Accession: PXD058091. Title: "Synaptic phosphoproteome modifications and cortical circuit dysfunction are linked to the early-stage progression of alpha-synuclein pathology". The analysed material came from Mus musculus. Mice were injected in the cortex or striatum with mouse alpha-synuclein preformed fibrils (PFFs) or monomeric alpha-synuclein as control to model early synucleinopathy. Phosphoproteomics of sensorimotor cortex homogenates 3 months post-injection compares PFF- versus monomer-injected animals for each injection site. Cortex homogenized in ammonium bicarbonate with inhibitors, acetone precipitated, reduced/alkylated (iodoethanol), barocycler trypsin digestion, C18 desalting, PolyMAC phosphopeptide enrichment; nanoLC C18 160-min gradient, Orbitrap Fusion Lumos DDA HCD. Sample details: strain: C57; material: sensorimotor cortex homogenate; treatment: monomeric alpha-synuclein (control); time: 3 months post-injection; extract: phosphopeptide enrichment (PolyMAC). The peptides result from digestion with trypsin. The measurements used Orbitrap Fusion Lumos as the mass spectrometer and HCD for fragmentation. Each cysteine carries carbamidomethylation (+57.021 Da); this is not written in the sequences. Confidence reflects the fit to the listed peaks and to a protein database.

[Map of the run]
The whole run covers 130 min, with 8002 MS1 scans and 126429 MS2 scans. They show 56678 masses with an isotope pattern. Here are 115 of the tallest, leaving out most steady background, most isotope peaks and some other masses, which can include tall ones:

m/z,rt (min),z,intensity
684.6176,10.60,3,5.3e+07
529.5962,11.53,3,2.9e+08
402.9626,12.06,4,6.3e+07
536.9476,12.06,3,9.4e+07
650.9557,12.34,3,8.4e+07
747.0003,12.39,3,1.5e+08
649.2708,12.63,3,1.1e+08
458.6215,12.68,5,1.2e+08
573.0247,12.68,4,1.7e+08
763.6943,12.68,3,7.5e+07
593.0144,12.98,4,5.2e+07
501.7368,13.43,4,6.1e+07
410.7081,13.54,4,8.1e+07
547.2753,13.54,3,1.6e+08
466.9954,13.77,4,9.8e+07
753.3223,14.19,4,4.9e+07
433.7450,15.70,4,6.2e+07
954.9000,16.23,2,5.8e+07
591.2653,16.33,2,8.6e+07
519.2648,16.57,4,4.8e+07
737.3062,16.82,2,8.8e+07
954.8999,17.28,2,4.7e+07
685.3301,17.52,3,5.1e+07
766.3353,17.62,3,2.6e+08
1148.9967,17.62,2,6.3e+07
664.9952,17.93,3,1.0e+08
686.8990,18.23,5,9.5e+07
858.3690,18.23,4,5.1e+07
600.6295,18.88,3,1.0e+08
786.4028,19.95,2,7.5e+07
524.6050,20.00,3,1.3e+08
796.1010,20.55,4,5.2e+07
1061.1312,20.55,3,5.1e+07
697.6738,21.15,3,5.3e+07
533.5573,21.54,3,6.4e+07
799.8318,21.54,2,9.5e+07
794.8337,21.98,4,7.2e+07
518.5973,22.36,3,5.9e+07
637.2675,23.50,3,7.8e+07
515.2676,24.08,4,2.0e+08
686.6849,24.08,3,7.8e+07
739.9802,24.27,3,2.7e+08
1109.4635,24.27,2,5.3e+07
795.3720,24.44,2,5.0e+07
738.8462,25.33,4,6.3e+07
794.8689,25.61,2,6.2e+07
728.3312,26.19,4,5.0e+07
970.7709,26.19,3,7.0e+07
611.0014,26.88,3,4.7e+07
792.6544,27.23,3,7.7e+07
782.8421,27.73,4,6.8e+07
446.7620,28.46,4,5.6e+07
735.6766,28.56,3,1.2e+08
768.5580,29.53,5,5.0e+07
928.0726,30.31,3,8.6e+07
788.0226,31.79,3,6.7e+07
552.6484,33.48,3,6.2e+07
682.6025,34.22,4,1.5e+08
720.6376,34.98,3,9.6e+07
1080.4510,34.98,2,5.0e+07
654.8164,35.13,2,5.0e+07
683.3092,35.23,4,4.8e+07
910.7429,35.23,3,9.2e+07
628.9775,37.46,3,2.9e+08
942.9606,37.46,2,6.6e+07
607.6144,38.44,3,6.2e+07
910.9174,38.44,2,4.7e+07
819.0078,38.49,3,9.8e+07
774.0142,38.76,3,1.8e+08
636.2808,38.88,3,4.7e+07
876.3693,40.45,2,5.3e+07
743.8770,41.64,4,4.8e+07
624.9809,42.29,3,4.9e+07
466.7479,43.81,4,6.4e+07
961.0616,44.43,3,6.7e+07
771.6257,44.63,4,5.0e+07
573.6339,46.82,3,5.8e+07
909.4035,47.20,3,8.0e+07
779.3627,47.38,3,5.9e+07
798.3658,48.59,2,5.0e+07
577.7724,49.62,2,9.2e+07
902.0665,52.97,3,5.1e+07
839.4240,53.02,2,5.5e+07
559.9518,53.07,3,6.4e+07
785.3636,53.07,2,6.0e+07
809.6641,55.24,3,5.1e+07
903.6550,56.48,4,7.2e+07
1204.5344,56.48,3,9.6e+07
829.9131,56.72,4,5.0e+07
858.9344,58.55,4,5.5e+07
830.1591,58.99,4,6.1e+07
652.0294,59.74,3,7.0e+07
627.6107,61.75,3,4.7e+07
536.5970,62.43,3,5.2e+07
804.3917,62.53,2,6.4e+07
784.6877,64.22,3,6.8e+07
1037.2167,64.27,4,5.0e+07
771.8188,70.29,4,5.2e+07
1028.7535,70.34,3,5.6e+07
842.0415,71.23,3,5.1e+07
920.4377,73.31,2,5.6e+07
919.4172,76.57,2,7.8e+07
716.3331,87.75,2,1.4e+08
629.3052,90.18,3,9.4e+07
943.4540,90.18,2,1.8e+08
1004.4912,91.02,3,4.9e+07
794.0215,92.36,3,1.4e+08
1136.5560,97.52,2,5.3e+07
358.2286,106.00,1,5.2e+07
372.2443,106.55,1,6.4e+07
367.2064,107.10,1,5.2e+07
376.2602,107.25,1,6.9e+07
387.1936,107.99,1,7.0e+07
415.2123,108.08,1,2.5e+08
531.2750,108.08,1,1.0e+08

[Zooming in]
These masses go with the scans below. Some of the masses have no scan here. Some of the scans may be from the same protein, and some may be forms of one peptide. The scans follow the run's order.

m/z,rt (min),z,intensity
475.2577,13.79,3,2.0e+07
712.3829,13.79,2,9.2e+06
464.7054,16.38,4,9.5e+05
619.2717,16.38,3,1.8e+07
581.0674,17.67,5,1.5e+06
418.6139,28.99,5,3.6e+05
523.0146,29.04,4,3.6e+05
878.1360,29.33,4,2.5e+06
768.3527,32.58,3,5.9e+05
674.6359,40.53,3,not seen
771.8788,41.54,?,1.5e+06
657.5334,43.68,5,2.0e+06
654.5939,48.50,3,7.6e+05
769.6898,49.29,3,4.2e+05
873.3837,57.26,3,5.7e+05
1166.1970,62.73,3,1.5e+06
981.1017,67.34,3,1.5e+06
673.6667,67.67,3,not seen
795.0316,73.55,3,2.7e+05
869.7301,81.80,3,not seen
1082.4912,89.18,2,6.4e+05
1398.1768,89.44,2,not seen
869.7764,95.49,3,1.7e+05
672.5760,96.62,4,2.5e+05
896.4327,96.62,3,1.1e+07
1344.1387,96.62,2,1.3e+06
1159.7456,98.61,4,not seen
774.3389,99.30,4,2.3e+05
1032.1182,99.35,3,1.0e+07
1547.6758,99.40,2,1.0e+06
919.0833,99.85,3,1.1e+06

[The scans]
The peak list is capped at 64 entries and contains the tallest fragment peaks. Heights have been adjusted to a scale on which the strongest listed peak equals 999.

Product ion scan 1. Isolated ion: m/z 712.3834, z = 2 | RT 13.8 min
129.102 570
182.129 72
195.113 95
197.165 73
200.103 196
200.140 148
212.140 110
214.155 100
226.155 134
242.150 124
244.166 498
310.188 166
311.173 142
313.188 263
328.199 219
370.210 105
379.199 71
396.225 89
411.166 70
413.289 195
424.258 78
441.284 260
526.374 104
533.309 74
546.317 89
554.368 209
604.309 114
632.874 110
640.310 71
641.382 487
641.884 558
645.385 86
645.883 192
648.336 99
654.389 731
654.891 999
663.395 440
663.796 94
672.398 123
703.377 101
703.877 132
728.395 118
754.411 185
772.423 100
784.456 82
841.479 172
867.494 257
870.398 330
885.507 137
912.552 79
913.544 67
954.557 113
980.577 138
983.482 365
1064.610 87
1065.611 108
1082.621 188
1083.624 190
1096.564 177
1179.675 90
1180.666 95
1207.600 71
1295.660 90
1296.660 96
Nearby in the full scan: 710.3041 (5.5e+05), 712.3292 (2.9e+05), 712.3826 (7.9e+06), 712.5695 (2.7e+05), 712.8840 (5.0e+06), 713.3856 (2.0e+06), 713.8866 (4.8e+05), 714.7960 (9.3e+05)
Putative peptide: KAQIITEKTS[Phospho]PK
Match confidence: 0.99
Source protein: Reticulon-4 (Rtn4, Q99P72)
Ion assignments: 244.166 -> y(2) +PK; 411.166 -> y(3) +S[Phospho]; 640.310 -> y(5) +KT; 870.398 -> y(7) +TE; 983.482 -> y(8) +I; 1096.564 -> y(9) +I; 1295.660 -> y(11) +AQ; 648.336 -> y(11)^2; 200.140 -> b(2) +KA; 328.199 -> b(3) +Q; 441.284 -> b(4) +I; 554.368 -> b(5) +I; 784.456 -> b(7) +TE; 912.552 -> b(8) +K; 129.102 -> y(1)-H2O; 226.155 -> y(2)-H2O; 313.188 -> y(3)-H3PO4; 772.423 -> y(7)-H3PO4; 885.507 -> y(8)-H3PO4; 1207.600 -> y(10)-NH3; 604.309 -> y(10)-NH3^2; 182.129 -> b(2)-H2O; 310.188 -> b(3)-H2O; 311.173 -> b(3)-NH3; 424.258 -> b(4)-NH3; 1082.621 -> b(10)-H3PO4; 1179.675 -> b(11)-H3PO4; 413.289 -> a(4); 526.374 -> a(5); 663.395 -> parent-H3PO4^2; 703.377 -> parent-H2O^2; 703.877 -> parent-NH3^2; 200.103 -> AQ internal; 214.155 -> QI-CO internal; 242.150 -> QI internal; 1083.624 -> b(10)-H3PO4 13C; 1296.660 -> y(11) 13C

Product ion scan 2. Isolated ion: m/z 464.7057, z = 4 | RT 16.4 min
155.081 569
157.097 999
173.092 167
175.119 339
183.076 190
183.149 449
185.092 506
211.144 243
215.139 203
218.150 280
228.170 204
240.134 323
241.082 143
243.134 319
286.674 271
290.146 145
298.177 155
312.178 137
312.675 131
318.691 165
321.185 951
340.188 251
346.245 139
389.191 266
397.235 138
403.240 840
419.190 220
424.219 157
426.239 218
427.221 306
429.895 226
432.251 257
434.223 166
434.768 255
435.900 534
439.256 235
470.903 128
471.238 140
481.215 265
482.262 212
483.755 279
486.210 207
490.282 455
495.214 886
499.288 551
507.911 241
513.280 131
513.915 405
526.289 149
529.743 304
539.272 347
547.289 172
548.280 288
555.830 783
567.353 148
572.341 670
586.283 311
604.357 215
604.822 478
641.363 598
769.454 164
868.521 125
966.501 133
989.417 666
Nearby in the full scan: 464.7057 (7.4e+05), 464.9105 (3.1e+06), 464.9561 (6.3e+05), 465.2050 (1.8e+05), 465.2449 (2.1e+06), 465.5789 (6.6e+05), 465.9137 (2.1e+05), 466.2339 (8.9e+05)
Putative peptide: EAEEKLPS[Phospho]DTEKEDR
Match confidence: 0.85
Source protein: Reticulon-4 (Rtn4, Q99P72)
Ion assignments: 175.119 -> y(1) +R; 290.146 -> y(2) +D; 419.190 -> y(3) +E; 547.289 -> y(4) +K; 389.191 -> y(6)^2 +TE; 481.215 -> y(8)-H3PO4^2; 529.743 -> y(9)-H3PO4^2; 586.283 -> y(10)-H3PO4^2; 183.076 -> b(2)-H2O; 173.092 -> a(2)

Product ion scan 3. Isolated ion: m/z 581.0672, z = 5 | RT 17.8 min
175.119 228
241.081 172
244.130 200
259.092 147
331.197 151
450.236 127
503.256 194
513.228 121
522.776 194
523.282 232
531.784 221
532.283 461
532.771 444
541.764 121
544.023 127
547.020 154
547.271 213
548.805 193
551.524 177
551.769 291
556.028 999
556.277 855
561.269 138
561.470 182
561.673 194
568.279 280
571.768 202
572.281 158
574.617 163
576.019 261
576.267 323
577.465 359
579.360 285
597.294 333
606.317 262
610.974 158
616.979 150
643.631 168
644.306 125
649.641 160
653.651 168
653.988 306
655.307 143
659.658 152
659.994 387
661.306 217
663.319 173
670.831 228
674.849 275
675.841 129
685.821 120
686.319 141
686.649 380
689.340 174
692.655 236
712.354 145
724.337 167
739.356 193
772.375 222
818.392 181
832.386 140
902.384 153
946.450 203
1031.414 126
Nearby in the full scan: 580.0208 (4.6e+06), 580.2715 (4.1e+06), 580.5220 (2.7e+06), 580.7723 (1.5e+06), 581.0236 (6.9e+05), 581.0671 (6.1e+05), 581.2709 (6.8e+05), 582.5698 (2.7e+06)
Putative peptide: HSY[Phospho]TPTTSRSPQHFHRPGNEPSSGR via the M+1 peak
Match confidence: 0.35
Other possibilities: HS[Phospho]YTPTTSRSPQHFHRPGNEPSSGR via the M+1 peak [0.20]; HSYT[Phospho]PTTSRSPQHFHRPGNEPSSGR via the M+1 peak [0.15]
Source protein: a variant or close relative of Actin-binding LIM protein 1 (Ablim1, Q8K4G5), if the peptide is right
Ion assignments under the best match: 175.119 -> y(1) +R; 503.256 -> y(5); 597.294 -> y(11)^2; 670.831 -> y(12)^2 +F; 739.356 -> y(13)^2 +H; 568.279 -> y(15)^3 +PQ; 832.386 -> b(21)^3; 561.269 -> parent-H3PO4^5; 577.465 -> parent-NH3^5; 561.470 -> parent-H3PO4^5 13C; 561.673 -> parent-H3PO4^5 13C2

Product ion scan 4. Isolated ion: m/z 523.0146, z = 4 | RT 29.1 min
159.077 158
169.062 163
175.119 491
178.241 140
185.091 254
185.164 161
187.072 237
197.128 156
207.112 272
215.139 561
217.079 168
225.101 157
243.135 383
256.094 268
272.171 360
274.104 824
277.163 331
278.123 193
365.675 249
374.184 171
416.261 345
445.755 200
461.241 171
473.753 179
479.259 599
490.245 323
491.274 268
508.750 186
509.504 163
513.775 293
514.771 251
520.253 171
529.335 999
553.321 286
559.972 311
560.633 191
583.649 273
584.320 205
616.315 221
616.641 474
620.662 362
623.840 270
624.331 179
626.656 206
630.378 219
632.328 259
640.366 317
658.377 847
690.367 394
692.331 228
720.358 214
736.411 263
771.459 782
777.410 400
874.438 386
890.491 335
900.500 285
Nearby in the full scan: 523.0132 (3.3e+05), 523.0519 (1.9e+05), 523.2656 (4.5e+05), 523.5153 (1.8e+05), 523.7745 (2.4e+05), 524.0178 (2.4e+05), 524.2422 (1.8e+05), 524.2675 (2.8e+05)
Putative peptide: LEAHS[Phospho]PKNEILSHHLQR
Match confidence: 0.99
Source protein: Pleckstrin homology domain containing, family A member 5 (Plekha5, E9Q6H8)
Ion assignments: 175.119 -> y(1) +R; 416.261 -> y(3) +LQ; 553.321 -> y(4) +H; 277.163 -> y(4)^2; 690.367 -> y(5) +H; 777.410 -> y(6) +S; 890.491 -> y(7) +L; 445.755 -> y(7)^2; 623.840 -> y(10)^2 +NEI; 736.411 -> y(12)^2 +PK; 491.274 -> y(12)^3; 616.315 -> y(15)^3 +AHS[Phospho]; 243.135 -> b(2) +LE; 520.253 -> b(5)-H3PO4; 215.139 -> a(2)

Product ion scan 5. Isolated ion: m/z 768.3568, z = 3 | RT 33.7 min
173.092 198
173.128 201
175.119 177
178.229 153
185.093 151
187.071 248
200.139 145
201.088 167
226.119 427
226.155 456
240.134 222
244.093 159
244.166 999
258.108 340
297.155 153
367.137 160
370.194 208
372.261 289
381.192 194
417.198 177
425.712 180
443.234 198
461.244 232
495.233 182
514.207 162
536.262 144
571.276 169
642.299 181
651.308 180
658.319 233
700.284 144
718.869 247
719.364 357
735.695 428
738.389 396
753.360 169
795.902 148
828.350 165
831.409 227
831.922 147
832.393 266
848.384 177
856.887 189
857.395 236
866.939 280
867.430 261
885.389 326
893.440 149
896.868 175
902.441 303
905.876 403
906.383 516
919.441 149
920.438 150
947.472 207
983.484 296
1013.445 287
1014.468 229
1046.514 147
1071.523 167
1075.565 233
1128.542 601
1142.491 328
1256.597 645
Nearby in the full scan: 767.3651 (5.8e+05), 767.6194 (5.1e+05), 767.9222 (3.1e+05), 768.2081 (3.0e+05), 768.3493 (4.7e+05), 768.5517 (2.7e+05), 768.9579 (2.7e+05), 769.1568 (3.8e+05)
Putative peptide: PPS[Phospho]GSKDQAVGAGGEFGGHDKPK
Match confidence: 0.55
Other possibilities: PPSGS[Phospho]KDQAVGAGGEFGGHDKPK [0.35]
Source protein: Vesicular inhibitory amino acid transporter (Slc32a1, O35633)
Ion assignments under the best match: 244.166 -> y(2) +PK; 372.261 -> y(3) +K; 738.389 -> y(7); 443.234 -> y(8)^2 +F; 1071.523 -> y(10) +GE; 536.262 -> y(10)^2; 1128.542 -> y(11) +G; 1256.597 -> y(13) +GA; 226.155 -> y(2)-H2O; 651.308 -> b(7)-H3PO4; 735.695 -> parent-H3PO4^3; 244.093 -> GGE internal; 367.137 -> GGHD internal

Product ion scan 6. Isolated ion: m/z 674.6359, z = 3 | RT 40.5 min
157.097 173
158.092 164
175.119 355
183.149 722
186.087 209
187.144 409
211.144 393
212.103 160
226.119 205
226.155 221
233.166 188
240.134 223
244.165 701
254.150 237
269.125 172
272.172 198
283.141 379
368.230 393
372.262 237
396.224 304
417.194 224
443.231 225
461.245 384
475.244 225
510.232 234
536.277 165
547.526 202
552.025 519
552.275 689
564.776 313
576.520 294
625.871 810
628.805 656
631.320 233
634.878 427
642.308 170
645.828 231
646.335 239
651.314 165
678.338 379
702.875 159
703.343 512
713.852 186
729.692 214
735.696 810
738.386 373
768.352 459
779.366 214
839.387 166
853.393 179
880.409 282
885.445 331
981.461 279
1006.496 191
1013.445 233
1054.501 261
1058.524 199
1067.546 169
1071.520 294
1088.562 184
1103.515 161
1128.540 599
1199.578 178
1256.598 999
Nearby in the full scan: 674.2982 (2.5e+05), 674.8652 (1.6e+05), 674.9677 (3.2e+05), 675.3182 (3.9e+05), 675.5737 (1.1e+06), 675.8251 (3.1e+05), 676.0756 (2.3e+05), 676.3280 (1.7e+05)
Putative peptide: GS[Phospho]KDQAVGAGGEFGGHDKPK
Match confidence: 0.90
Source protein: Vesicular inhibitory amino acid transporter (Slc32a1, O35633)
Ion assignments: 244.165 -> y(2) +PK; 372.262 -> y(3) +K; 738.386 -> y(7); 443.231 -> y(8)^2 +F; 1071.520 -> y(10) +GE; 1128.540 -> y(11) +G; 564.776 -> y(11)^2; 1199.578 -> y(12) +A; 1256.598 -> y(13) +G; 628.805 -> y(13)^2; 678.338 -> y(14)^2 +V; 713.852 -> y(15)^2 +A; 226.155 -> y(2)-H2O; 1054.501 -> y(10)-NH3; 186.087 -> GAG internal

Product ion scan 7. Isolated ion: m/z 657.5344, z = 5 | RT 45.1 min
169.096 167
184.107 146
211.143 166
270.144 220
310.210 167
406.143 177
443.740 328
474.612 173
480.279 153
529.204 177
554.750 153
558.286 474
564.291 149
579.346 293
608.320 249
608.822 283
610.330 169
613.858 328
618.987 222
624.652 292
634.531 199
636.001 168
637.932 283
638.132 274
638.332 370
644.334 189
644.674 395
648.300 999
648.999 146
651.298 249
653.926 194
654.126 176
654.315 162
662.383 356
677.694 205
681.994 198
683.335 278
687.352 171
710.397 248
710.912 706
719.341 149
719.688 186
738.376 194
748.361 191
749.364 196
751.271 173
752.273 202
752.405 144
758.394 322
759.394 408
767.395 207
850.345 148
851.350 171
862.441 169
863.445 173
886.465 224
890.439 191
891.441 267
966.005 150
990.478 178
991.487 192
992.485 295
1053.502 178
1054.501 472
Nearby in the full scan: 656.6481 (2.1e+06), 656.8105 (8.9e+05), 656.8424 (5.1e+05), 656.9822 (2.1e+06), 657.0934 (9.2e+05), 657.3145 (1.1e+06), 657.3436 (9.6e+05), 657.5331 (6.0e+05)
Putative peptide: none found

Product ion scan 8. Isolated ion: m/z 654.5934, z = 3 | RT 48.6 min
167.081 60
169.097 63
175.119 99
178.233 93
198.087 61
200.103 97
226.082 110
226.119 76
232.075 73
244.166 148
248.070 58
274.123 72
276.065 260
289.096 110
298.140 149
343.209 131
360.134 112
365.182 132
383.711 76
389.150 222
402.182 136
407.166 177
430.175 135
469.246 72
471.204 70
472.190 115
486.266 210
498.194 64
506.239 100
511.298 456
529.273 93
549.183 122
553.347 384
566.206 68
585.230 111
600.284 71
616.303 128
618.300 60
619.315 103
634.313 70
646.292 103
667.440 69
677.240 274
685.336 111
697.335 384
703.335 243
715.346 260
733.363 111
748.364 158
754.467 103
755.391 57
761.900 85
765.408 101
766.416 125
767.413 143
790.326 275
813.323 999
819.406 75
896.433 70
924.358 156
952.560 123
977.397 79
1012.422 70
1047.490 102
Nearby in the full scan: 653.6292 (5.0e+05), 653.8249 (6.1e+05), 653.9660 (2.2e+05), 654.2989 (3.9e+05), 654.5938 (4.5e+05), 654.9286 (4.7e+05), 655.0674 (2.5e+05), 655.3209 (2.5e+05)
Putative peptide: DCLCQLCAQPMSSS[Phospho]PK
Match confidence: 0.80
Other possibilities: DCLCQLCAQPMSS[Phospho]SPK [0.10]
Source protein: Actin-binding LIM protein 1 (Ablim1, Q8K4G5)
Ion assignments under the best match: 244.166 -> y(2) +PK; 498.194 -> y(4) +SS[Phospho]; 585.230 -> y(5) +S; 813.323 -> y(7) +PM; 407.166 -> y(7)^2; 1012.422 -> y(9) +AQ; 276.065 -> b(2) +DC; 389.150 -> b(3) +L; 549.183 -> b(4) +C; 677.240 -> b(5) +Q; 790.326 -> b(6) +L; 618.300 -> y(6)-H3PO4; 715.346 -> y(7)-H3PO4; 924.358 -> y(8)-NH3; 248.070 -> a(2); 360.134 -> CAQ internal; 402.182 -> LCQ internal

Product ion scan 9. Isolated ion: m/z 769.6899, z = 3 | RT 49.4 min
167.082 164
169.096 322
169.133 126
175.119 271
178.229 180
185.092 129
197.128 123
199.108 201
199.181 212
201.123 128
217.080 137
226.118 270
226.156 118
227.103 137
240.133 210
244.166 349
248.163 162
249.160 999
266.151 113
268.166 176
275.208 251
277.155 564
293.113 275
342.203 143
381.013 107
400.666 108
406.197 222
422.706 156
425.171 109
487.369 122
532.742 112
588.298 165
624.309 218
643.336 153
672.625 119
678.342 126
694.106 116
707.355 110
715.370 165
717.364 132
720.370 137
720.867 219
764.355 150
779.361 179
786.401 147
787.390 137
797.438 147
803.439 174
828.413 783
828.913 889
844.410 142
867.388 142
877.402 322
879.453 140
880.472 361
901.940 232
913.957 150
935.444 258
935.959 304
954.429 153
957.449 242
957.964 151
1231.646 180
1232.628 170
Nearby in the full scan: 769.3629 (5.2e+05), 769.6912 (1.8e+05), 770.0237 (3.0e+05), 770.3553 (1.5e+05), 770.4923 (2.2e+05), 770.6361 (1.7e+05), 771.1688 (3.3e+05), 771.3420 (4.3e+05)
Putative peptide: IYEFPET[Phospho]DDEEENKLVKK via the M+1 peak
Match confidence: 0.80
Source protein: Septin-7 (Septin7, O55131), if the peptide is right
Ion assignments: 275.208 -> y(2) +KK; 487.369 -> y(4) +LV; 1231.646 -> y(10); 764.355 -> y(12)^2 +T[Phospho]D; 877.402 -> y(14)^2 +PE; 277.155 -> b(2) +IY; 406.197 -> b(3) +E; 779.361 -> b(6) +FPE; 715.370 -> y(12)-H3PO4^2; 828.413 -> y(14)-H3PO4^2; 901.940 -> y(15)-H3PO4^2; 249.160 -> a(2); 828.913 -> y(14)-H3PO4^2 13C

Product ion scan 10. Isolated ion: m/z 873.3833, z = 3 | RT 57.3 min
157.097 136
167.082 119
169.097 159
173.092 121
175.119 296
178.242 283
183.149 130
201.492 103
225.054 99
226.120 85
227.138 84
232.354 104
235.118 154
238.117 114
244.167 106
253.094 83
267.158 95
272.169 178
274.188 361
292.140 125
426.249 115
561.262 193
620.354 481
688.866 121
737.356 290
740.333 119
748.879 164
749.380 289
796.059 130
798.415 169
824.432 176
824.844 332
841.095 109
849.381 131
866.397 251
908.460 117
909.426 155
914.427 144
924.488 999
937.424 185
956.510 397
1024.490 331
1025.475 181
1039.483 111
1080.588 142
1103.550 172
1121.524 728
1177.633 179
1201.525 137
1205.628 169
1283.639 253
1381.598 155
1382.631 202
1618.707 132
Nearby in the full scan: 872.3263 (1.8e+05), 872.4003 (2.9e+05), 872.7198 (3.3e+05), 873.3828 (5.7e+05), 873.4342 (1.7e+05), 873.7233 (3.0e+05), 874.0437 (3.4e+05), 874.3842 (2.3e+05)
Putative peptide: [Gln->pyro-Glu]-QSLGES[Phospho]PRTLS[Phospho]PTPSAEGYQDVR
Match confidence: 0.35
Other possibilities: [Gln->pyro-Glu]-QS[Phospho]LGESPRTLS[Phospho]PTPSAEGYQDVR [0.15]; [Gln->pyro-Glu]-QS[Phospho]LGES[Phospho]PRTLSPTPSAEGYQDVR [0.10]; [Gln->pyro-Glu]-QSLGESPRT[Phospho]LS[Phospho]PTPSAEGYQDVR [0.05]
Source protein: Actin-binding LIM protein 1 (Ablim1, Q8K4G5), if the peptide is right
Ion assignments under the best match: 175.119 -> y(1) +R; 274.188 -> y(2) +V; 737.356 -> y(6); 866.397 -> y(7) +E; 937.424 -> y(8) +A; 1121.524 -> y(10) +PS; 561.262 -> y(10)^2; 849.381 -> y(7)-NH3; 1201.525 -> b(11)-H3PO4

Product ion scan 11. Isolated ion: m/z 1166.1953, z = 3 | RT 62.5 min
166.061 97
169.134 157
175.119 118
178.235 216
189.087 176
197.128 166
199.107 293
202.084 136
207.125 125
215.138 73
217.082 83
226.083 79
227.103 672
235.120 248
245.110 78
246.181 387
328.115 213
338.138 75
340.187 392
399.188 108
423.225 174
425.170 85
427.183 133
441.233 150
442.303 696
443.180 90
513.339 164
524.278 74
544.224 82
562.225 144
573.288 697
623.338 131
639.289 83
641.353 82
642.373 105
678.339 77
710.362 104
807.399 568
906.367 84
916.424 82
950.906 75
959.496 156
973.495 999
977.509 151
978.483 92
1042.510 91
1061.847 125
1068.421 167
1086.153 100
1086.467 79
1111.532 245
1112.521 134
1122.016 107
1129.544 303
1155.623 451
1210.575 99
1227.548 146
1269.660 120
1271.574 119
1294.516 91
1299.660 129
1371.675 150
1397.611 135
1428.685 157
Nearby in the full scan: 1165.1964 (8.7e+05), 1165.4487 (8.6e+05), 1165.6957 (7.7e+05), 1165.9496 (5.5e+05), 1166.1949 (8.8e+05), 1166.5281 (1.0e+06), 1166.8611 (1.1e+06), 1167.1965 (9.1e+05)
Putative peptide: SEPELT[Phospho]TVAEVDESN[Deamidated]GEEKSEPVSETEAPVVK
Match confidence: 0.45
Other possibilities: SEPELTTVAEVDESNGEEKS[Phospho]EPVSETEAPVVK via the M+1 peak [0.25]; SEPELTTVAEVDES[Phospho]NGEEKSEPVSETEAPVVK via the M+1 peak [0.10]; SEPELTT[Phospho]VAEVDESNGEEKSEPVSETEAPVVK via the M+1 peak [0.10]
Source protein: Pleckstrin homology domain containing, family A member 5 (Plekha5, E9Q6H8)
Ion assignments under the best match: 246.181 -> y(2) +VK; 442.303 -> y(4) +PV; 513.339 -> y(5) +A; 642.373 -> y(6) +E; 959.496 -> y(9) +SET; 1155.623 -> y(11) +PV; 1371.675 -> y(13) +SE; 217.082 -> b(2) +SE; 443.180 -> b(4) +PE; 1122.016 -> y(21)-H2O^2; 1271.574 -> y(24)-H2O^2; 425.170 -> b(4)-H2O; 639.289 -> b(6)-H3PO4; 189.087 -> a(2); 340.187 -> PEL internal; 399.188 -> TEAP internal

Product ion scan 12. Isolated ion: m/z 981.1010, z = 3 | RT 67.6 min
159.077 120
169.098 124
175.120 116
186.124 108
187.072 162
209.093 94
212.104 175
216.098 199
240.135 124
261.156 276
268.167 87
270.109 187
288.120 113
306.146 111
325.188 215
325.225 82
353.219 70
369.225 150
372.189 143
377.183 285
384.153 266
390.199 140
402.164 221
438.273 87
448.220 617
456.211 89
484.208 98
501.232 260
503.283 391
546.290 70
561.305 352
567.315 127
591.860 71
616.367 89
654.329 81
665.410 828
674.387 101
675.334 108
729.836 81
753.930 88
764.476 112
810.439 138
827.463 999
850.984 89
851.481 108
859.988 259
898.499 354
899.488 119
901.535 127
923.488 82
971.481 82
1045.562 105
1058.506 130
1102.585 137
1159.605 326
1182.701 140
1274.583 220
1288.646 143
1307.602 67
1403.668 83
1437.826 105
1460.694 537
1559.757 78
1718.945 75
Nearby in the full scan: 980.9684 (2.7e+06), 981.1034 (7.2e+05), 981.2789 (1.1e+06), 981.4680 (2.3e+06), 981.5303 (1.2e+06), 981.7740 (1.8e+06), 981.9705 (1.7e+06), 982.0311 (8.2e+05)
Putative peptide: ATLEQPETDEVEQVSESNS[Phospho]IEELER
Match confidence: 0.85
Source protein: STE20-like serine/threonine-protein kinase (Slk, O54988)
Ion assignments: 175.120 -> y(1) +R; 546.290 -> y(4) +ELE; 675.334 -> y(5) +E; 971.481 -> y(8)-H3PO4; 1058.506 -> y(9)-H3PO4; 1274.583 -> y(11)-H3PO4; 268.167 -> b(3)-H2O
Another precursor seems to contribute: DATNVGDEGGFAPNILENK (2+, m/z 980.96): 187.072 -> b(2); 261.156 -> y(2); 288.120 -> b(3); 390.199 -> y(3); 402.164 -> b(4); 501.232 -> b(5); 503.283 -> y(4); 616.367 -> y(5); 827.463 -> y(7); 898.499 -> y(8); 1045.562 -> y(9); 1102.585 -> y(10); 1159.605 -> y(11); 1288.646 -> y(12); 1460.694 -> y(14)

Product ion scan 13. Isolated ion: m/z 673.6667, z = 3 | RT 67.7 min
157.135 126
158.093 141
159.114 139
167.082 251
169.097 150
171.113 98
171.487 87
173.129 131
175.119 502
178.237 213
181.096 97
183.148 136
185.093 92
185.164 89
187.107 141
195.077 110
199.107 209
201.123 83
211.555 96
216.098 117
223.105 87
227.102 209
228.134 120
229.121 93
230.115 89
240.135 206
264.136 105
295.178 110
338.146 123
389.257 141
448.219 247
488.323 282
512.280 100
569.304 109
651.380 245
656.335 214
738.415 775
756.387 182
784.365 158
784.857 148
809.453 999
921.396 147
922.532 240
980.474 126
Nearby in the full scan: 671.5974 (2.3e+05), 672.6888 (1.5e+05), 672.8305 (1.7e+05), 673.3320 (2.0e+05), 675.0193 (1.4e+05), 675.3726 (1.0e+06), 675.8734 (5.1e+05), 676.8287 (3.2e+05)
Putative peptide: TKS[Phospho]PTPESSTIASYVTLR via the M+1 peak
Match confidence: 0.35
Other possibilities: TKSPT[Phospho]PESSTIASYVTLR via the M+1 peak [0.25]; T[Phospho]KSPTPESSTIASYVTLR via the M+1 peak [0.10]; TKSPTPES[Phospho]STIASYVTLR via the M+1 peak [0.10]
Source protein: Pleckstrin homology domain containing, family A member 5 (Plekha5, E9Q6H8), if the peptide is right
Ion assignments under the best match: 175.119 -> y(1) +R; 389.257 -> y(3) +TL; 488.323 -> y(4) +V; 651.380 -> y(5) +Y; 738.415 -> y(6) +S; 809.453 -> y(7) +A; 922.532 -> y(8) +I; 158.093 -> y(1)-NH3; 338.146 -> b(6)-NH3^2; 171.113 -> PT-CO internal; 173.129 -> VT-CO internal; 181.096 -> PT-H2O internal; 199.107 -> PT internal; 201.123 -> VT internal; 227.102 -> PE internal

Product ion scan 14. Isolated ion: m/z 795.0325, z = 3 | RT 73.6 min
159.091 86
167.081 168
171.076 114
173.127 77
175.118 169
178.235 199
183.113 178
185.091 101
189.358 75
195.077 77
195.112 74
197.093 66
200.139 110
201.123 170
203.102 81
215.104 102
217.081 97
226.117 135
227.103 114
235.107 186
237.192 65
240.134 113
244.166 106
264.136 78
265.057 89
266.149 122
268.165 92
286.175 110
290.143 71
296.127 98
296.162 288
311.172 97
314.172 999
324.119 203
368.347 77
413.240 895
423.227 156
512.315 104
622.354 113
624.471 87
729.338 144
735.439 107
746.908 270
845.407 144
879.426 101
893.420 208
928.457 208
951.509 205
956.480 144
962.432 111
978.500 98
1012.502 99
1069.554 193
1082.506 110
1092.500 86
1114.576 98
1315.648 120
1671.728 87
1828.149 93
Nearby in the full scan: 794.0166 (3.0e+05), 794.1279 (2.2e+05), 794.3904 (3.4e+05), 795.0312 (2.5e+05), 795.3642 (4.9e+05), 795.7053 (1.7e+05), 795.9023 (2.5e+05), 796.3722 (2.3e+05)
Putative peptide: LSTEPS[Phospho]PEFSNYSEIAKFEK
Match confidence: 0.85
Source protein: Reticulon-4 (Rtn4, Q99P72)
Ion assignments: 423.227 -> y(3) +FEK; 622.354 -> y(5) +AK; 735.439 -> y(6) +I; 951.509 -> y(8) +SE; 1114.576 -> y(9) +Y; 1315.648 -> y(11) +SN; 201.123 -> b(2) +LS; 879.426 -> y(15)-H3PO4^2; 183.113 -> b(2)-H2O; 173.127 -> a(2)

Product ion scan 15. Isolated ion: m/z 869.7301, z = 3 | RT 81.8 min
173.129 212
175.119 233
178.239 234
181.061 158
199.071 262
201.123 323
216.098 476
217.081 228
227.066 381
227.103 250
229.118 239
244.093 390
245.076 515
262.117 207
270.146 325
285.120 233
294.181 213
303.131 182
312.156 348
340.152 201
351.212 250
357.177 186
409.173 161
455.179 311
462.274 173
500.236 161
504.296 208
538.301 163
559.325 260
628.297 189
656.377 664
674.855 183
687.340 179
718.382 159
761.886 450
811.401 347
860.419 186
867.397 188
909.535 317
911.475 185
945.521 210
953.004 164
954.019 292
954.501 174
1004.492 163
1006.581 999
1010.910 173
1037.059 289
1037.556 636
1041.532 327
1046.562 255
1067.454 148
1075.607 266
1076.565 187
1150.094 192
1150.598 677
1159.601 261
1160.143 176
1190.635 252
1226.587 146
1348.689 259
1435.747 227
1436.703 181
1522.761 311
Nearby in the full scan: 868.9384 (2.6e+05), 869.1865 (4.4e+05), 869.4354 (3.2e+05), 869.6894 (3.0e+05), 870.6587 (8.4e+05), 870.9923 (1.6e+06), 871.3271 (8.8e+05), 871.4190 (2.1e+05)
Putative peptide: EDIDQSSLVSSSADS[Phospho]PPRPPPAFK
Match confidence: 0.90
Source protein: Reticulon-4 (Rtn4, Q99P72)
Ion assignments: 294.181 -> y(2) +FK; 462.274 -> y(4) +PA; 559.325 -> y(5) +P; 656.377 -> y(6) +P; 909.535 -> y(8) +PR; 1006.581 -> y(9) +P; 860.419 -> y(16)^2; 245.076 -> b(2) +ED; 1075.607 -> y(10)-H3PO4; 538.301 -> y(10)-H3PO4^2; 1190.635 -> y(11)-H3PO4; 1348.689 -> y(13)-H3PO4; 674.855 -> y(13)-H3PO4^2; 1435.747 -> y(14)-H3PO4; 718.382 -> y(14)-H3PO4^2; 1522.761 -> y(15)-H3PO4; 761.886 -> y(15)-H3PO4^2; 911.475 -> y(18)-H3PO4^2; 227.066 -> b(2)-H2O; 340.152 -> b(3)-H2O; 455.179 -> b(4)-H2O; 217.081 -> a(2); 285.120 -> QSS-H2O internal; 303.131 -> QSS internal; 351.212 -> PPR internal; 357.177 -> IDQ internal

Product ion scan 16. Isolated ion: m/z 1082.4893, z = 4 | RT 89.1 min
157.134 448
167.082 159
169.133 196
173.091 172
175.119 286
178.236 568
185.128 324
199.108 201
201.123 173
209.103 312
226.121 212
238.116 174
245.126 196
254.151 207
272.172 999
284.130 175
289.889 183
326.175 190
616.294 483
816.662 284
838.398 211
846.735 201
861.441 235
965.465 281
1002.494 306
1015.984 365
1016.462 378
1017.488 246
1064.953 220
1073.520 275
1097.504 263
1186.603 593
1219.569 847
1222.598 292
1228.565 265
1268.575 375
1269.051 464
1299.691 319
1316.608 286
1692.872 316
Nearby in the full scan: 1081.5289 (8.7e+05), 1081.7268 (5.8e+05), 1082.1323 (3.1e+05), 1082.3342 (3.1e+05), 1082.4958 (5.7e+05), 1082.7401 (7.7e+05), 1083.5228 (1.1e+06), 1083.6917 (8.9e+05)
Putative peptide: AIYDIERPDLITYEPFYTSGYEDKQERQS[Phospho]LGES[Phospho]PR via the M+1 peak
Match confidence: 0.30
Other possibilities: AIYDIERPDLITYEPFYTS[Phospho]GYEDKQERQSLGES[Phospho]PR via the M+1 peak [0.20]; AIYDIERPDLITYEPFYT[Phospho]SGYEDKQERQSLGES[Phospho]PR via the M+1 peak [0.10]; AIYDIERPDLITYEPFYTSGY[Phospho]EDKQERQSLGES[Phospho]PR via the M+1 peak [0.10]
Source protein: Actin-binding LIM protein 1 (Ablim1, Q8K4G5), if the peptide is right
Ion assignments under the best match: 175.119 -> y(1) +R; 272.172 -> y(2) +P; 185.128 -> b(2) +AI; 861.441 -> b(7); 1073.520 -> b(9) +PD; 1186.603 -> b(10) +L; 1299.691 -> b(11) +I; 1692.872 -> b(14) +TYE; 1064.953 -> y(18)-H3PO4^2; 1268.575 -> y(21)-H3PO4^2; 838.398 -> b(14)-NH3^2; 157.134 -> a(2)

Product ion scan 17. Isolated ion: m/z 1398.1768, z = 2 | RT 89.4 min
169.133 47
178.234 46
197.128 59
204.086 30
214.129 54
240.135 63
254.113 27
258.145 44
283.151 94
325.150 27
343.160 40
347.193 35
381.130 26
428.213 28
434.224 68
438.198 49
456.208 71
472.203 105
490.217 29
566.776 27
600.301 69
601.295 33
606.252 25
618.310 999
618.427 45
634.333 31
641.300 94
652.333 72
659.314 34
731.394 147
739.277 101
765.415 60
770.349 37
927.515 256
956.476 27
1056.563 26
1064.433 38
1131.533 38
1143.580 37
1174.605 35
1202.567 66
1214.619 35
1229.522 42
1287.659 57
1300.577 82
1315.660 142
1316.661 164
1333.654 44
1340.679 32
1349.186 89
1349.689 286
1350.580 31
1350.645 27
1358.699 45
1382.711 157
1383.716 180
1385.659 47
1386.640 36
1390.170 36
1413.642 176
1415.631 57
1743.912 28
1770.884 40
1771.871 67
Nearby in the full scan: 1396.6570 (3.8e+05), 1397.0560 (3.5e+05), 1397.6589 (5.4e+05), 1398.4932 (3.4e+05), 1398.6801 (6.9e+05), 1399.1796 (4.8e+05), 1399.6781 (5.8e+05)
Putative peptide: RGS[Phospho]GSVDETLFALPAASEPVIPSSAEK
Match confidence: 0.90
Other possibilities: RGSGS[Phospho]VDETLFALPAASEPVIPSSAEK [0.10]
Source protein: Reticulon-4 (Rtn4, Q99P72)
Ion assignments under the best match: 347.193 -> y(3) +AEK; 434.224 -> y(4) +S; 618.310 -> y(6) +PS; 731.394 -> y(7) +I; 927.515 -> y(9) +PV; 1056.563 -> y(10) +E; 1143.580 -> y(11) +S; 1214.619 -> y(12) +A; 1382.711 -> y(14) +PA; 214.129 -> b(2) +RG; 381.130 -> b(3) +S[Phospho]; 739.277 -> b(7); 1229.522 -> b(11); 1413.642 -> b(13) +AL; 258.145 -> y(2)-H2O; 600.301 -> y(6)-H2O; 634.333 -> y(13)-H2O^2; 283.151 -> b(3)-H3PO4; 641.300 -> b(7)-H3PO4; 770.349 -> b(8)-H3PO4; 1064.433 -> b(10)-H2O; 1131.533 -> b(11)-H3PO4; 1202.567 -> b(12)-H3PO4; 1315.660 -> b(13)-H3PO4; 1770.884 -> b(18)-H3PO4; 1349.186 -> parent-H3PO4^2; 169.133 -> PV-CO internal; 197.128 -> PV internal; 240.135 -> PAA internal; 343.160 -> PSSA internal; 456.208 -> PAASE internal; 472.203 -> PSSAE internal; 1316.661 -> b(13)-H3PO4 13C; 1383.716 -> y(14) 13C

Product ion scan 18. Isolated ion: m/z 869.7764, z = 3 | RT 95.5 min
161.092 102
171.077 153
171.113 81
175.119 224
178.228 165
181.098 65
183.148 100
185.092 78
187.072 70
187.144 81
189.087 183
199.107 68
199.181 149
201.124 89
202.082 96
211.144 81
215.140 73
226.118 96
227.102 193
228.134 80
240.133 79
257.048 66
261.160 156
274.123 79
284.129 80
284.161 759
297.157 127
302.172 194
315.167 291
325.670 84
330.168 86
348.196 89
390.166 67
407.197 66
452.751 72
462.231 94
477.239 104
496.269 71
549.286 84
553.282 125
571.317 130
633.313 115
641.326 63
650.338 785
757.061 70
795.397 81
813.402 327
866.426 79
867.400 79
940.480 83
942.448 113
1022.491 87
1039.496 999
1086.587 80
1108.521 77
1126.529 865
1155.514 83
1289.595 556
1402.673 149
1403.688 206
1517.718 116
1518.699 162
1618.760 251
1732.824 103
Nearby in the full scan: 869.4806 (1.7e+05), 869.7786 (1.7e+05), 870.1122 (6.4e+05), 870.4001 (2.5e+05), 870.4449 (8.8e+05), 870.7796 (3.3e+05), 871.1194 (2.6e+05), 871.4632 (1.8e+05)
Putative peptide: STLINSLFLTDLYSPEYPGPSHR
Match confidence: 0.99
Source protein: Septin-7 (Septin7, O55131)
Ion assignments: 175.119 -> y(1) +R; 496.269 -> y(4) +PSH; 553.282 -> y(5) +G; 650.338 -> y(6) +P; 325.670 -> y(6)^2; 813.402 -> y(7) +Y; 407.197 -> y(7)^2; 942.448 -> y(8) +E; 1039.496 -> y(9) +P; 1126.529 -> y(10) +S; 1289.595 -> y(11) +Y; 1402.673 -> y(12) +L; 1517.718 -> y(13) +D; 1618.760 -> y(14) +T; 866.426 -> y(15)^2 +L; 189.087 -> b(2) +ST; 302.172 -> b(3) +L; 633.313 -> y(6)-NH3; 795.397 -> y(7)-H2O; 1108.521 -> y(10)-H2O; 171.077 -> b(2)-H2O; 284.161 -> b(3)-H2O; 161.092 -> a(2); 185.092 -> SP internal; 187.144 -> TL-CO internal; 199.107 -> PE-CO internal; 201.124 -> SL internal; 202.082 -> NS internal; 215.140 -> TL internal; 227.102 -> PE internal; 228.134 -> IN internal; 261.160 -> LF internal; 297.157 -> INS-H2O internal; 315.167 -> INS internal; 330.168 -> LTD internal; 390.166 -> PEY internal; 477.239 -> FLTD internal; 1403.688 -> y(12) 13C

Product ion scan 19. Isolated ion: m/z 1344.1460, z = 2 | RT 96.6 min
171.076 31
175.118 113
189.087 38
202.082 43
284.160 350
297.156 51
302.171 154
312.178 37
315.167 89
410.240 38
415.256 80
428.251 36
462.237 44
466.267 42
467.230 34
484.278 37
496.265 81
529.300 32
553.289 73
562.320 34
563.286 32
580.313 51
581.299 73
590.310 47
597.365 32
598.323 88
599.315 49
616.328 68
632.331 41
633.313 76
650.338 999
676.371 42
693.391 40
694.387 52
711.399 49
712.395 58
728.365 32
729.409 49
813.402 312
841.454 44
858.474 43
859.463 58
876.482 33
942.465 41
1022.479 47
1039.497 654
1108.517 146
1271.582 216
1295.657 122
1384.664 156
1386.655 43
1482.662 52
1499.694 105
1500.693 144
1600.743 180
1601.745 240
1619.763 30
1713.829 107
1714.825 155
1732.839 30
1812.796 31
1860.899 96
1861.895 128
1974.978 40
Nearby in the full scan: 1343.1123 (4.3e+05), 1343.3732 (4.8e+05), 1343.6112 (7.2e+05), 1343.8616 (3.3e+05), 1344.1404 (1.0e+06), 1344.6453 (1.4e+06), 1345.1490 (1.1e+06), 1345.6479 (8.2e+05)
Compared with scan 18, this peptide measures about 79.97 Da heavier. The peaks in common include scan 18's b(2), b(3), y(1), y(4), y(5), y(6), y(7) and y(9). Moved by the same mass: scan 18's y(12) to 1482.662.
Putative peptide: STLINSLFLTDLYS[Phospho]PEYPGPSHR
Match confidence: 0.99
Source protein: Septin-7 (Septin7, O55131)
Ion assignments: 175.118 -> y(1) +R; 312.178 -> y(2) +H; 496.265 -> y(4) +PS; 553.289 -> y(5) +G; 650.338 -> y(6) +P; 813.402 -> y(7) +Y; 1039.497 -> y(9) +PE; 1482.662 -> y(12) +LYS[Phospho]; 189.087 -> b(2) +ST; 302.171 -> b(3) +L; 415.256 -> b(4) +I; 529.300 -> b(5) +N; 616.328 -> b(6) +S; 729.409 -> b(7) +L; 876.482 -> b(8) +F; 632.331 -> y(6)-H2O; 633.313 -> y(6)-NH3; 1022.479 -> y(9)-NH3; 1108.517 -> y(10)-H3PO4; 1271.582 -> y(11)-H3PO4; 1384.664 -> y(12)-H3PO4; 1499.694 -> y(13)-H3PO4; 1600.743 -> y(14)-H3PO4; 1713.829 -> y(15)-H3PO4; 1860.899 -> y(16)-H3PO4; 171.076 -> b(2)-H2O; 284.160 -> b(3)-H2O; 598.323 -> b(6)-H2O; 599.315 -> b(6)-NH3; 711.399 -> b(7)-H2O; 712.395 -> b(7)-NH3; 858.474 -> b(8)-H2O; 859.463 -> b(8)-NH3; 202.082 -> NS internal; 297.156 -> INS-H2O internal; 315.167 -> INS internal; 428.251 -> LINS internal; 462.237 -> NSLF internal; 1500.693 -> y(13)-H3PO4 13C; 1601.745 -> y(14)-H3PO4 13C; 1714.825 -> y(15)-H3PO4 13C; 1861.895 -> y(16)-H3PO4 13C

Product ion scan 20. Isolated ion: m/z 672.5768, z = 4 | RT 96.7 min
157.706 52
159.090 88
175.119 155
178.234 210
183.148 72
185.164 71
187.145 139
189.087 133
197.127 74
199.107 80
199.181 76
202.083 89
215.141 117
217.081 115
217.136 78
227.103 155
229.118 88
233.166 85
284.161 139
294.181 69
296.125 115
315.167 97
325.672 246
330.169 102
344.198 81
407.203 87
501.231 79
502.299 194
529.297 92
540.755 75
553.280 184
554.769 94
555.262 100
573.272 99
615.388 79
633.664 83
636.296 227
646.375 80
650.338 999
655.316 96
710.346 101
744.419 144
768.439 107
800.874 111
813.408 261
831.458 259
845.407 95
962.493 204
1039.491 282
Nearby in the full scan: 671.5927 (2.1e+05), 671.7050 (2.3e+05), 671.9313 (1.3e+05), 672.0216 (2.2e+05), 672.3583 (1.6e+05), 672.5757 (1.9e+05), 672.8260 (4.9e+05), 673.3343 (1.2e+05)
The same neutral mass as scan 19, in a different charge state and at about the same time. The peaks in common include that scan's b(2), b(5), y(1), y(5), y(6) and y(9).
Putative peptide: STLINSLFLTDLYS[Phospho]PEYPGPSHR
Match confidence: 0.90
Source protein: Septin-7 (Septin7, O55131)
Ion assignments: 175.119 -> y(1) +R; 553.280 -> y(5); 650.338 -> y(6) +P; 325.672 -> y(6)^2; 407.203 -> y(7)^2 +Y; 1039.491 -> y(9) +PE; 189.087 -> b(2) +ST; 529.297 -> b(5) +LIN; 636.296 -> y(11)-H3PO4^2; 800.874 -> y(14)-H3PO4^2; 284.161 -> b(3)-H2O; 187.145 -> TL-CO internal; 197.127 -> TL-H2O internal; 199.107 -> PE-CO internal; 202.083 -> NS internal; 215.141 -> TL internal; 217.081 -> TD internal; 227.103 -> PE internal; 229.118 -> DL internal; 315.167 -> INS internal

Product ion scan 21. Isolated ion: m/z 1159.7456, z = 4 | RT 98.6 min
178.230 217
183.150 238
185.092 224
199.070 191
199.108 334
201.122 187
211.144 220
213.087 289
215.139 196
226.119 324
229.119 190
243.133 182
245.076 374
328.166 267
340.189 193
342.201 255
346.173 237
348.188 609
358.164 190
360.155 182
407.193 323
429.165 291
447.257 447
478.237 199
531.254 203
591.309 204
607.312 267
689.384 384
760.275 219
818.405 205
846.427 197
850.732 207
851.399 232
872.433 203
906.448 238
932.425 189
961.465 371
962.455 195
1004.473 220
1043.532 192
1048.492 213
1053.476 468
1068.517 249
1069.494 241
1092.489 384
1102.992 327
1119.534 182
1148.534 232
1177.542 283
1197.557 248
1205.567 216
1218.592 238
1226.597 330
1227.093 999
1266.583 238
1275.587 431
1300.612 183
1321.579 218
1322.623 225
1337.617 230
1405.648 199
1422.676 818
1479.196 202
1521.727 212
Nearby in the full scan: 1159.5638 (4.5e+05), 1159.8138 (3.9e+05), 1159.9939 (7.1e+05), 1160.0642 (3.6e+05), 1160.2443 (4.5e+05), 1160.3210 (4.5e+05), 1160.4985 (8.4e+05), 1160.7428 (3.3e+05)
Putative peptide: ESET[Phospho]FS[Phospho]DSSPIEIIDEFPTFVSAKDDS[Phospho]PKEYTDLEVSNK
Match confidence: 0.40
Other possibilities: ESETFS[Phospho]DSS[Phospho]PIEIIDEFPTFVS[Phospho]AKDDSPKEYTDLEVSNK [0.15]; ESET[Phospho]FSDSS[Phospho]PIEIIDEFPTFVS[Phospho]AKDDSPKEYTDLEVSNK [0.15]; ES[Phospho]ETFS[Phospho]DSSPIEIIDEFPTFVS[Phospho]AKDDSPKEYTDLEVSNK [0.05]
Source protein: Reticulon-4 (Rtn4, Q99P72), if the peptide is right
Ion assignments under the best match: 348.188 -> y(3) +SNK; 447.257 -> y(4) +V; 689.384 -> y(6) +LE; 1068.517 -> y(9) +YTD; 1197.557 -> y(10) +E; 1053.476 -> y(18)^2; 1102.992 -> y(19)^2 +V; 1275.587 -> y(22)^2 +PTF; 850.732 -> y(22)^3; 1321.579 -> y(34)^3; 1004.473 -> y(18)-H3PO4^2; 1226.597 -> y(22)-H3PO4^2; 1266.583 -> y(22)-H2O^2; 199.070 -> b(2)-H2O; 429.165 -> b(4)-H3PO4; 340.189 -> PIE internal; 342.201 -> IID internal; 358.164 -> IDE internal

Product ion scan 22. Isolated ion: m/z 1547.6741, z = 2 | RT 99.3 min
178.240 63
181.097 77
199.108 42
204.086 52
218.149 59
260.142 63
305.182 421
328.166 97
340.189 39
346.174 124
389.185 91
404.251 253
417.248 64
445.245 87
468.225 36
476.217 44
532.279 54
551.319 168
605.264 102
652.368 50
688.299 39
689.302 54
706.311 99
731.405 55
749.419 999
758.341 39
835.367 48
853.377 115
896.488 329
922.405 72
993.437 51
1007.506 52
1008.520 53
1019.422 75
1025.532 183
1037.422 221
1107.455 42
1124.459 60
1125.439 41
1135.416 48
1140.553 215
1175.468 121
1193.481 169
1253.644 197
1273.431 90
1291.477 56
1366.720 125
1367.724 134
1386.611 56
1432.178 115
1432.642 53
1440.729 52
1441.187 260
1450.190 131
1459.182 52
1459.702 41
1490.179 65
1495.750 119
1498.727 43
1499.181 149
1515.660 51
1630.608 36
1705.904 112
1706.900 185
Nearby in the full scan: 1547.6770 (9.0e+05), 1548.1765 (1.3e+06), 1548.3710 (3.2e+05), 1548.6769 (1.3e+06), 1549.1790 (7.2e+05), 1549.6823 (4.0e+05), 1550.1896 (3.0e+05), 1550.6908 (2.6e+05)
Putative peptide: MKESETFS[Phospho]DSS[Phospho]PIEIIDEFPTFVSAK
Match confidence: 0.85
Other possibilities: MKESETFSDS[Phospho]S[Phospho]PIEIIDEFPTFVSAK [0.10]
Source protein: Reticulon-4 (Rtn4, Q99P72)
Ion assignments under the best match: 218.149 -> y(2) +AK; 305.182 -> y(3) +S; 404.251 -> y(4) +V; 551.319 -> y(5) +F; 652.368 -> y(6) +T; 749.419 -> y(7) +P; 896.488 -> y(8) +F; 1025.532 -> y(9) +E; 1140.553 -> y(10) +D; 1253.644 -> y(11) +I; 1366.720 -> y(12) +I; 1705.904 -> y(15) +PIE; 260.142 -> b(2) +MK; 389.185 -> b(3) +E; 476.217 -> b(4) +S; 605.264 -> b(5) +E; 706.311 -> b(6) +T; 853.377 -> b(7) +F; 731.405 -> y(7)-H2O; 688.299 -> b(6)-H2O; 835.367 -> b(7)-H2O; 922.405 -> b(8)-H3PO4; 1037.422 -> b(9)-H3PO4; 1124.459 -> b(10)-H3PO4; 181.097 -> PT-H2O internal; 199.108 -> PT internal; 328.166 -> FPT-H2O internal; 340.189 -> PIE internal; 346.174 -> FPT internal; 445.245 -> PTFV internal; 532.279 -> PTFVS internal; 1367.724 -> y(12) 13C; 1706.900 -> y(15) 13C

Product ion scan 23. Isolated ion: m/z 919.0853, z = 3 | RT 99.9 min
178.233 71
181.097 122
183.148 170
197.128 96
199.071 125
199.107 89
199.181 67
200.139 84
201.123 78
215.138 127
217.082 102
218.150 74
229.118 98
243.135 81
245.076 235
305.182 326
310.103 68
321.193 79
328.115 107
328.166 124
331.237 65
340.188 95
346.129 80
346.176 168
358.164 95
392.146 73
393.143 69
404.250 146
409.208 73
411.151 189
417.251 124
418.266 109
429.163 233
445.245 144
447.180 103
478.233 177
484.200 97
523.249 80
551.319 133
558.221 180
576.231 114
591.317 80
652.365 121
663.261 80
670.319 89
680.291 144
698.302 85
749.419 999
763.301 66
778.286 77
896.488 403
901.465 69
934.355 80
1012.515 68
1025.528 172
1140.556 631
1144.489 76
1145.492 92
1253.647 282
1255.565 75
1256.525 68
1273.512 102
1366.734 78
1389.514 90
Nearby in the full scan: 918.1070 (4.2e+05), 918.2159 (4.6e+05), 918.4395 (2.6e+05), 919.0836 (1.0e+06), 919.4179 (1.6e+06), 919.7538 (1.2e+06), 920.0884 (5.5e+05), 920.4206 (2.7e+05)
Relative to scan 22, the neutral mass is about 339.10 Da lighter. The peaks in common include that scan's y(5), y(6), y(7), y(8), y(9), y(10), y(11) and y(12).
Putative peptide: ESETFSDSS[Phospho]PIEIIDEFPTFVSAK
Match confidence: 0.75
Other possibilities: ESETFSDS[Phospho]SPIEIIDEFPTFVSAK [0.15]; ESETFS[Phospho]DSSPIEIIDEFPTFVSAK [0.10]
Source protein: Reticulon-4 (Rtn4, Q99P72)
Ion assignments under the best match: 218.150 -> y(2) +AK; 305.182 -> y(3) +S; 404.250 -> y(4) +V; 551.319 -> y(5) +F; 652.365 -> y(6) +T; 749.419 -> y(7) +P; 896.488 -> y(8) +F; 1025.528 -> y(9) +E; 1140.556 -> y(10) +D; 1253.647 -> y(11) +I; 1366.734 -> y(12) +I; 217.082 -> b(2) +ES; 1389.514 -> b(12); 200.139 -> y(2)-H2O; 201.123 -> y(2)-NH3; 199.071 -> b(2)-H2O; 328.115 -> b(3)-H2O; 429.163 -> b(4)-H2O; 576.231 -> b(5)-H2O; 663.261 -> b(6)-H2O; 778.286 -> b(7)-H2O; 181.097 -> PT-H2O internal; 199.107 -> PT internal; 215.138 -> IE-CO internal; 229.118 -> ID internal; 243.135 -> IE internal; 245.076 -> DE internal; 328.166 -> FPT-H2O internal; 340.188 -> PIE internal; 346.176 -> FPT internal; 358.164 -> IDE internal; 392.146 -> DEF internal; 445.245 -> PTFV internal

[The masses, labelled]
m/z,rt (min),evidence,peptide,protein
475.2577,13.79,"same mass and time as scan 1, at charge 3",KAQIITEKTS[Phospho]PK,Rtn4
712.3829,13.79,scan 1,KAQIITEKTS[Phospho]PK,Rtn4
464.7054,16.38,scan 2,EAEEKLPS[Phospho]DTEKEDR,Rtn4
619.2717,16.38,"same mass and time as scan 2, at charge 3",EAEEKLPS[Phospho]DTEKEDR,Rtn4
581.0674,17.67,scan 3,HSY[Phospho]TPTTSRSPQHFHRPGNEPSSGR via the M+1 peak (only a guess),"a variant or close relative of Ablim1, if the peptide is right"
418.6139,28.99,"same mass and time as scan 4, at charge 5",LEAHS[Phospho]PKNEILSHHLQR,Plekha5
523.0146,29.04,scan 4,LEAHS[Phospho]PKNEILSHHLQR,Plekha5
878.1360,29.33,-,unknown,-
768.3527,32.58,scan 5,PPS[Phospho]GSKDQAVGAGGEFGGHDKPK (site uncertain),Slc32a1
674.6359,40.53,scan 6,GS[Phospho]KDQAVGAGGEFGGHDKPK,Slc32a1
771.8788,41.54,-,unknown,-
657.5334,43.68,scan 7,unknown,-
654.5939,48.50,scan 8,DCLCQLCAQPMSSS[Phospho]PK (site uncertain),Ablim1
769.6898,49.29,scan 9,IYEFPET[Phospho]DDEEENKLVKK via the M+1 peak (uncertain),"Septin7, if the peptide is right"
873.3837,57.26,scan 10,[Gln->pyro-Glu]-QSLGES[Phospho]PRTLS[Phospho]PTPSAEGYQDVR (only a guess),"Ablim1, if the peptide is right"
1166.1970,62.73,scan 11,SEPELT[Phospho]TVAEVDESN[Deamidated]GEEKSEPVSETEAPVVK (modification uncertain),Plekha5
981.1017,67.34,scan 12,ATLEQPETDEVEQVSESNS[Phospho]IEELER,Slk
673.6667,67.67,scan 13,TKS[Phospho]PTPESSTIASYVTLR via the M+1 peak (only a guess),"Plekha5, if the peptide is right"
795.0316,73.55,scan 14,LSTEPS[Phospho]PEFSNYSEIAKFEK,Rtn4
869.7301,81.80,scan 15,EDIDQSSLVSSSADS[Phospho]PPRPPPAFK,Rtn4
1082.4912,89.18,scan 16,AIYDIERPDLITYEPFYTSGYEDKQERQS[Phospho]LGES[Phospho]PR via the M+1 peak (only a guess),"Ablim1, if the peptide is right"
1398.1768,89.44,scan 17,RGS[Phospho]GSVDETLFALPAASEPVIPSSAEK (site uncertain),Rtn4
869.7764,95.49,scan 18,STLINSLFLTDLYSPEYPGPSHR,Septin7
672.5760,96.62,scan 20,STLINSLFLTDLYS[Phospho]PEYPGPSHR,Septin7
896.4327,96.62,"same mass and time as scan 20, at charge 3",STLINSLFLTDLYS[Phospho]PEYPGPSHR,Septin7
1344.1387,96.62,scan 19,STLINSLFLTDLYS[Phospho]PEYPGPSHR,Septin7
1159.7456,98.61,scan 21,ESET[Phospho]FS[Phospho]DSSPIEIIDEFPTFVSAKDDS[Phospho]PKEYTDLEVSNK (only a guess),"Rtn4, if the peptide is right"
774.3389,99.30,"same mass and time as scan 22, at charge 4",MKESETFS[Phospho]DSS[Phospho]PIEIIDEFPTFVSAK (site uncertain),Rtn4
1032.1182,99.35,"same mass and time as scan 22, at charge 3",MKESETFS[Phospho]DSS[Phospho]PIEIIDEFPTFVSAK (site uncertain),Rtn4
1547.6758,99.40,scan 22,MKESETFS[Phospho]DSS[Phospho]PIEIIDEFPTFVSAK (site uncertain),Rtn4
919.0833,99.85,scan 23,ESETFSDSS[Phospho]PIEIIDEFPTFVSAK (site uncertain),Rtn4

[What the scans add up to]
- Scans 1, 2, 14, 15, 17, 22 and 23: 7 peptides of Reticulon-4 (Rtn4, Q99P72). These scans cover residues 2-25, 163-189, 480-491, 685-704, 829-854 and 946-960 of its 1162 residues. Scan 21 may belong here too.
- Scans 4 and 11: 2 peptides of Pleckstrin homology domain containing, family A member 5 (Plekha5, E9Q6H8). These scans cover residues 655-671 and 975-1006 of its 1269 residues. Scan 13 may belong here too.
- Scans 5 and 6: 2 peptides of Vesicular inhibitory amino acid transporter (Slc32a1, O35633). These scans cover residues 93-115 of its 525 residues.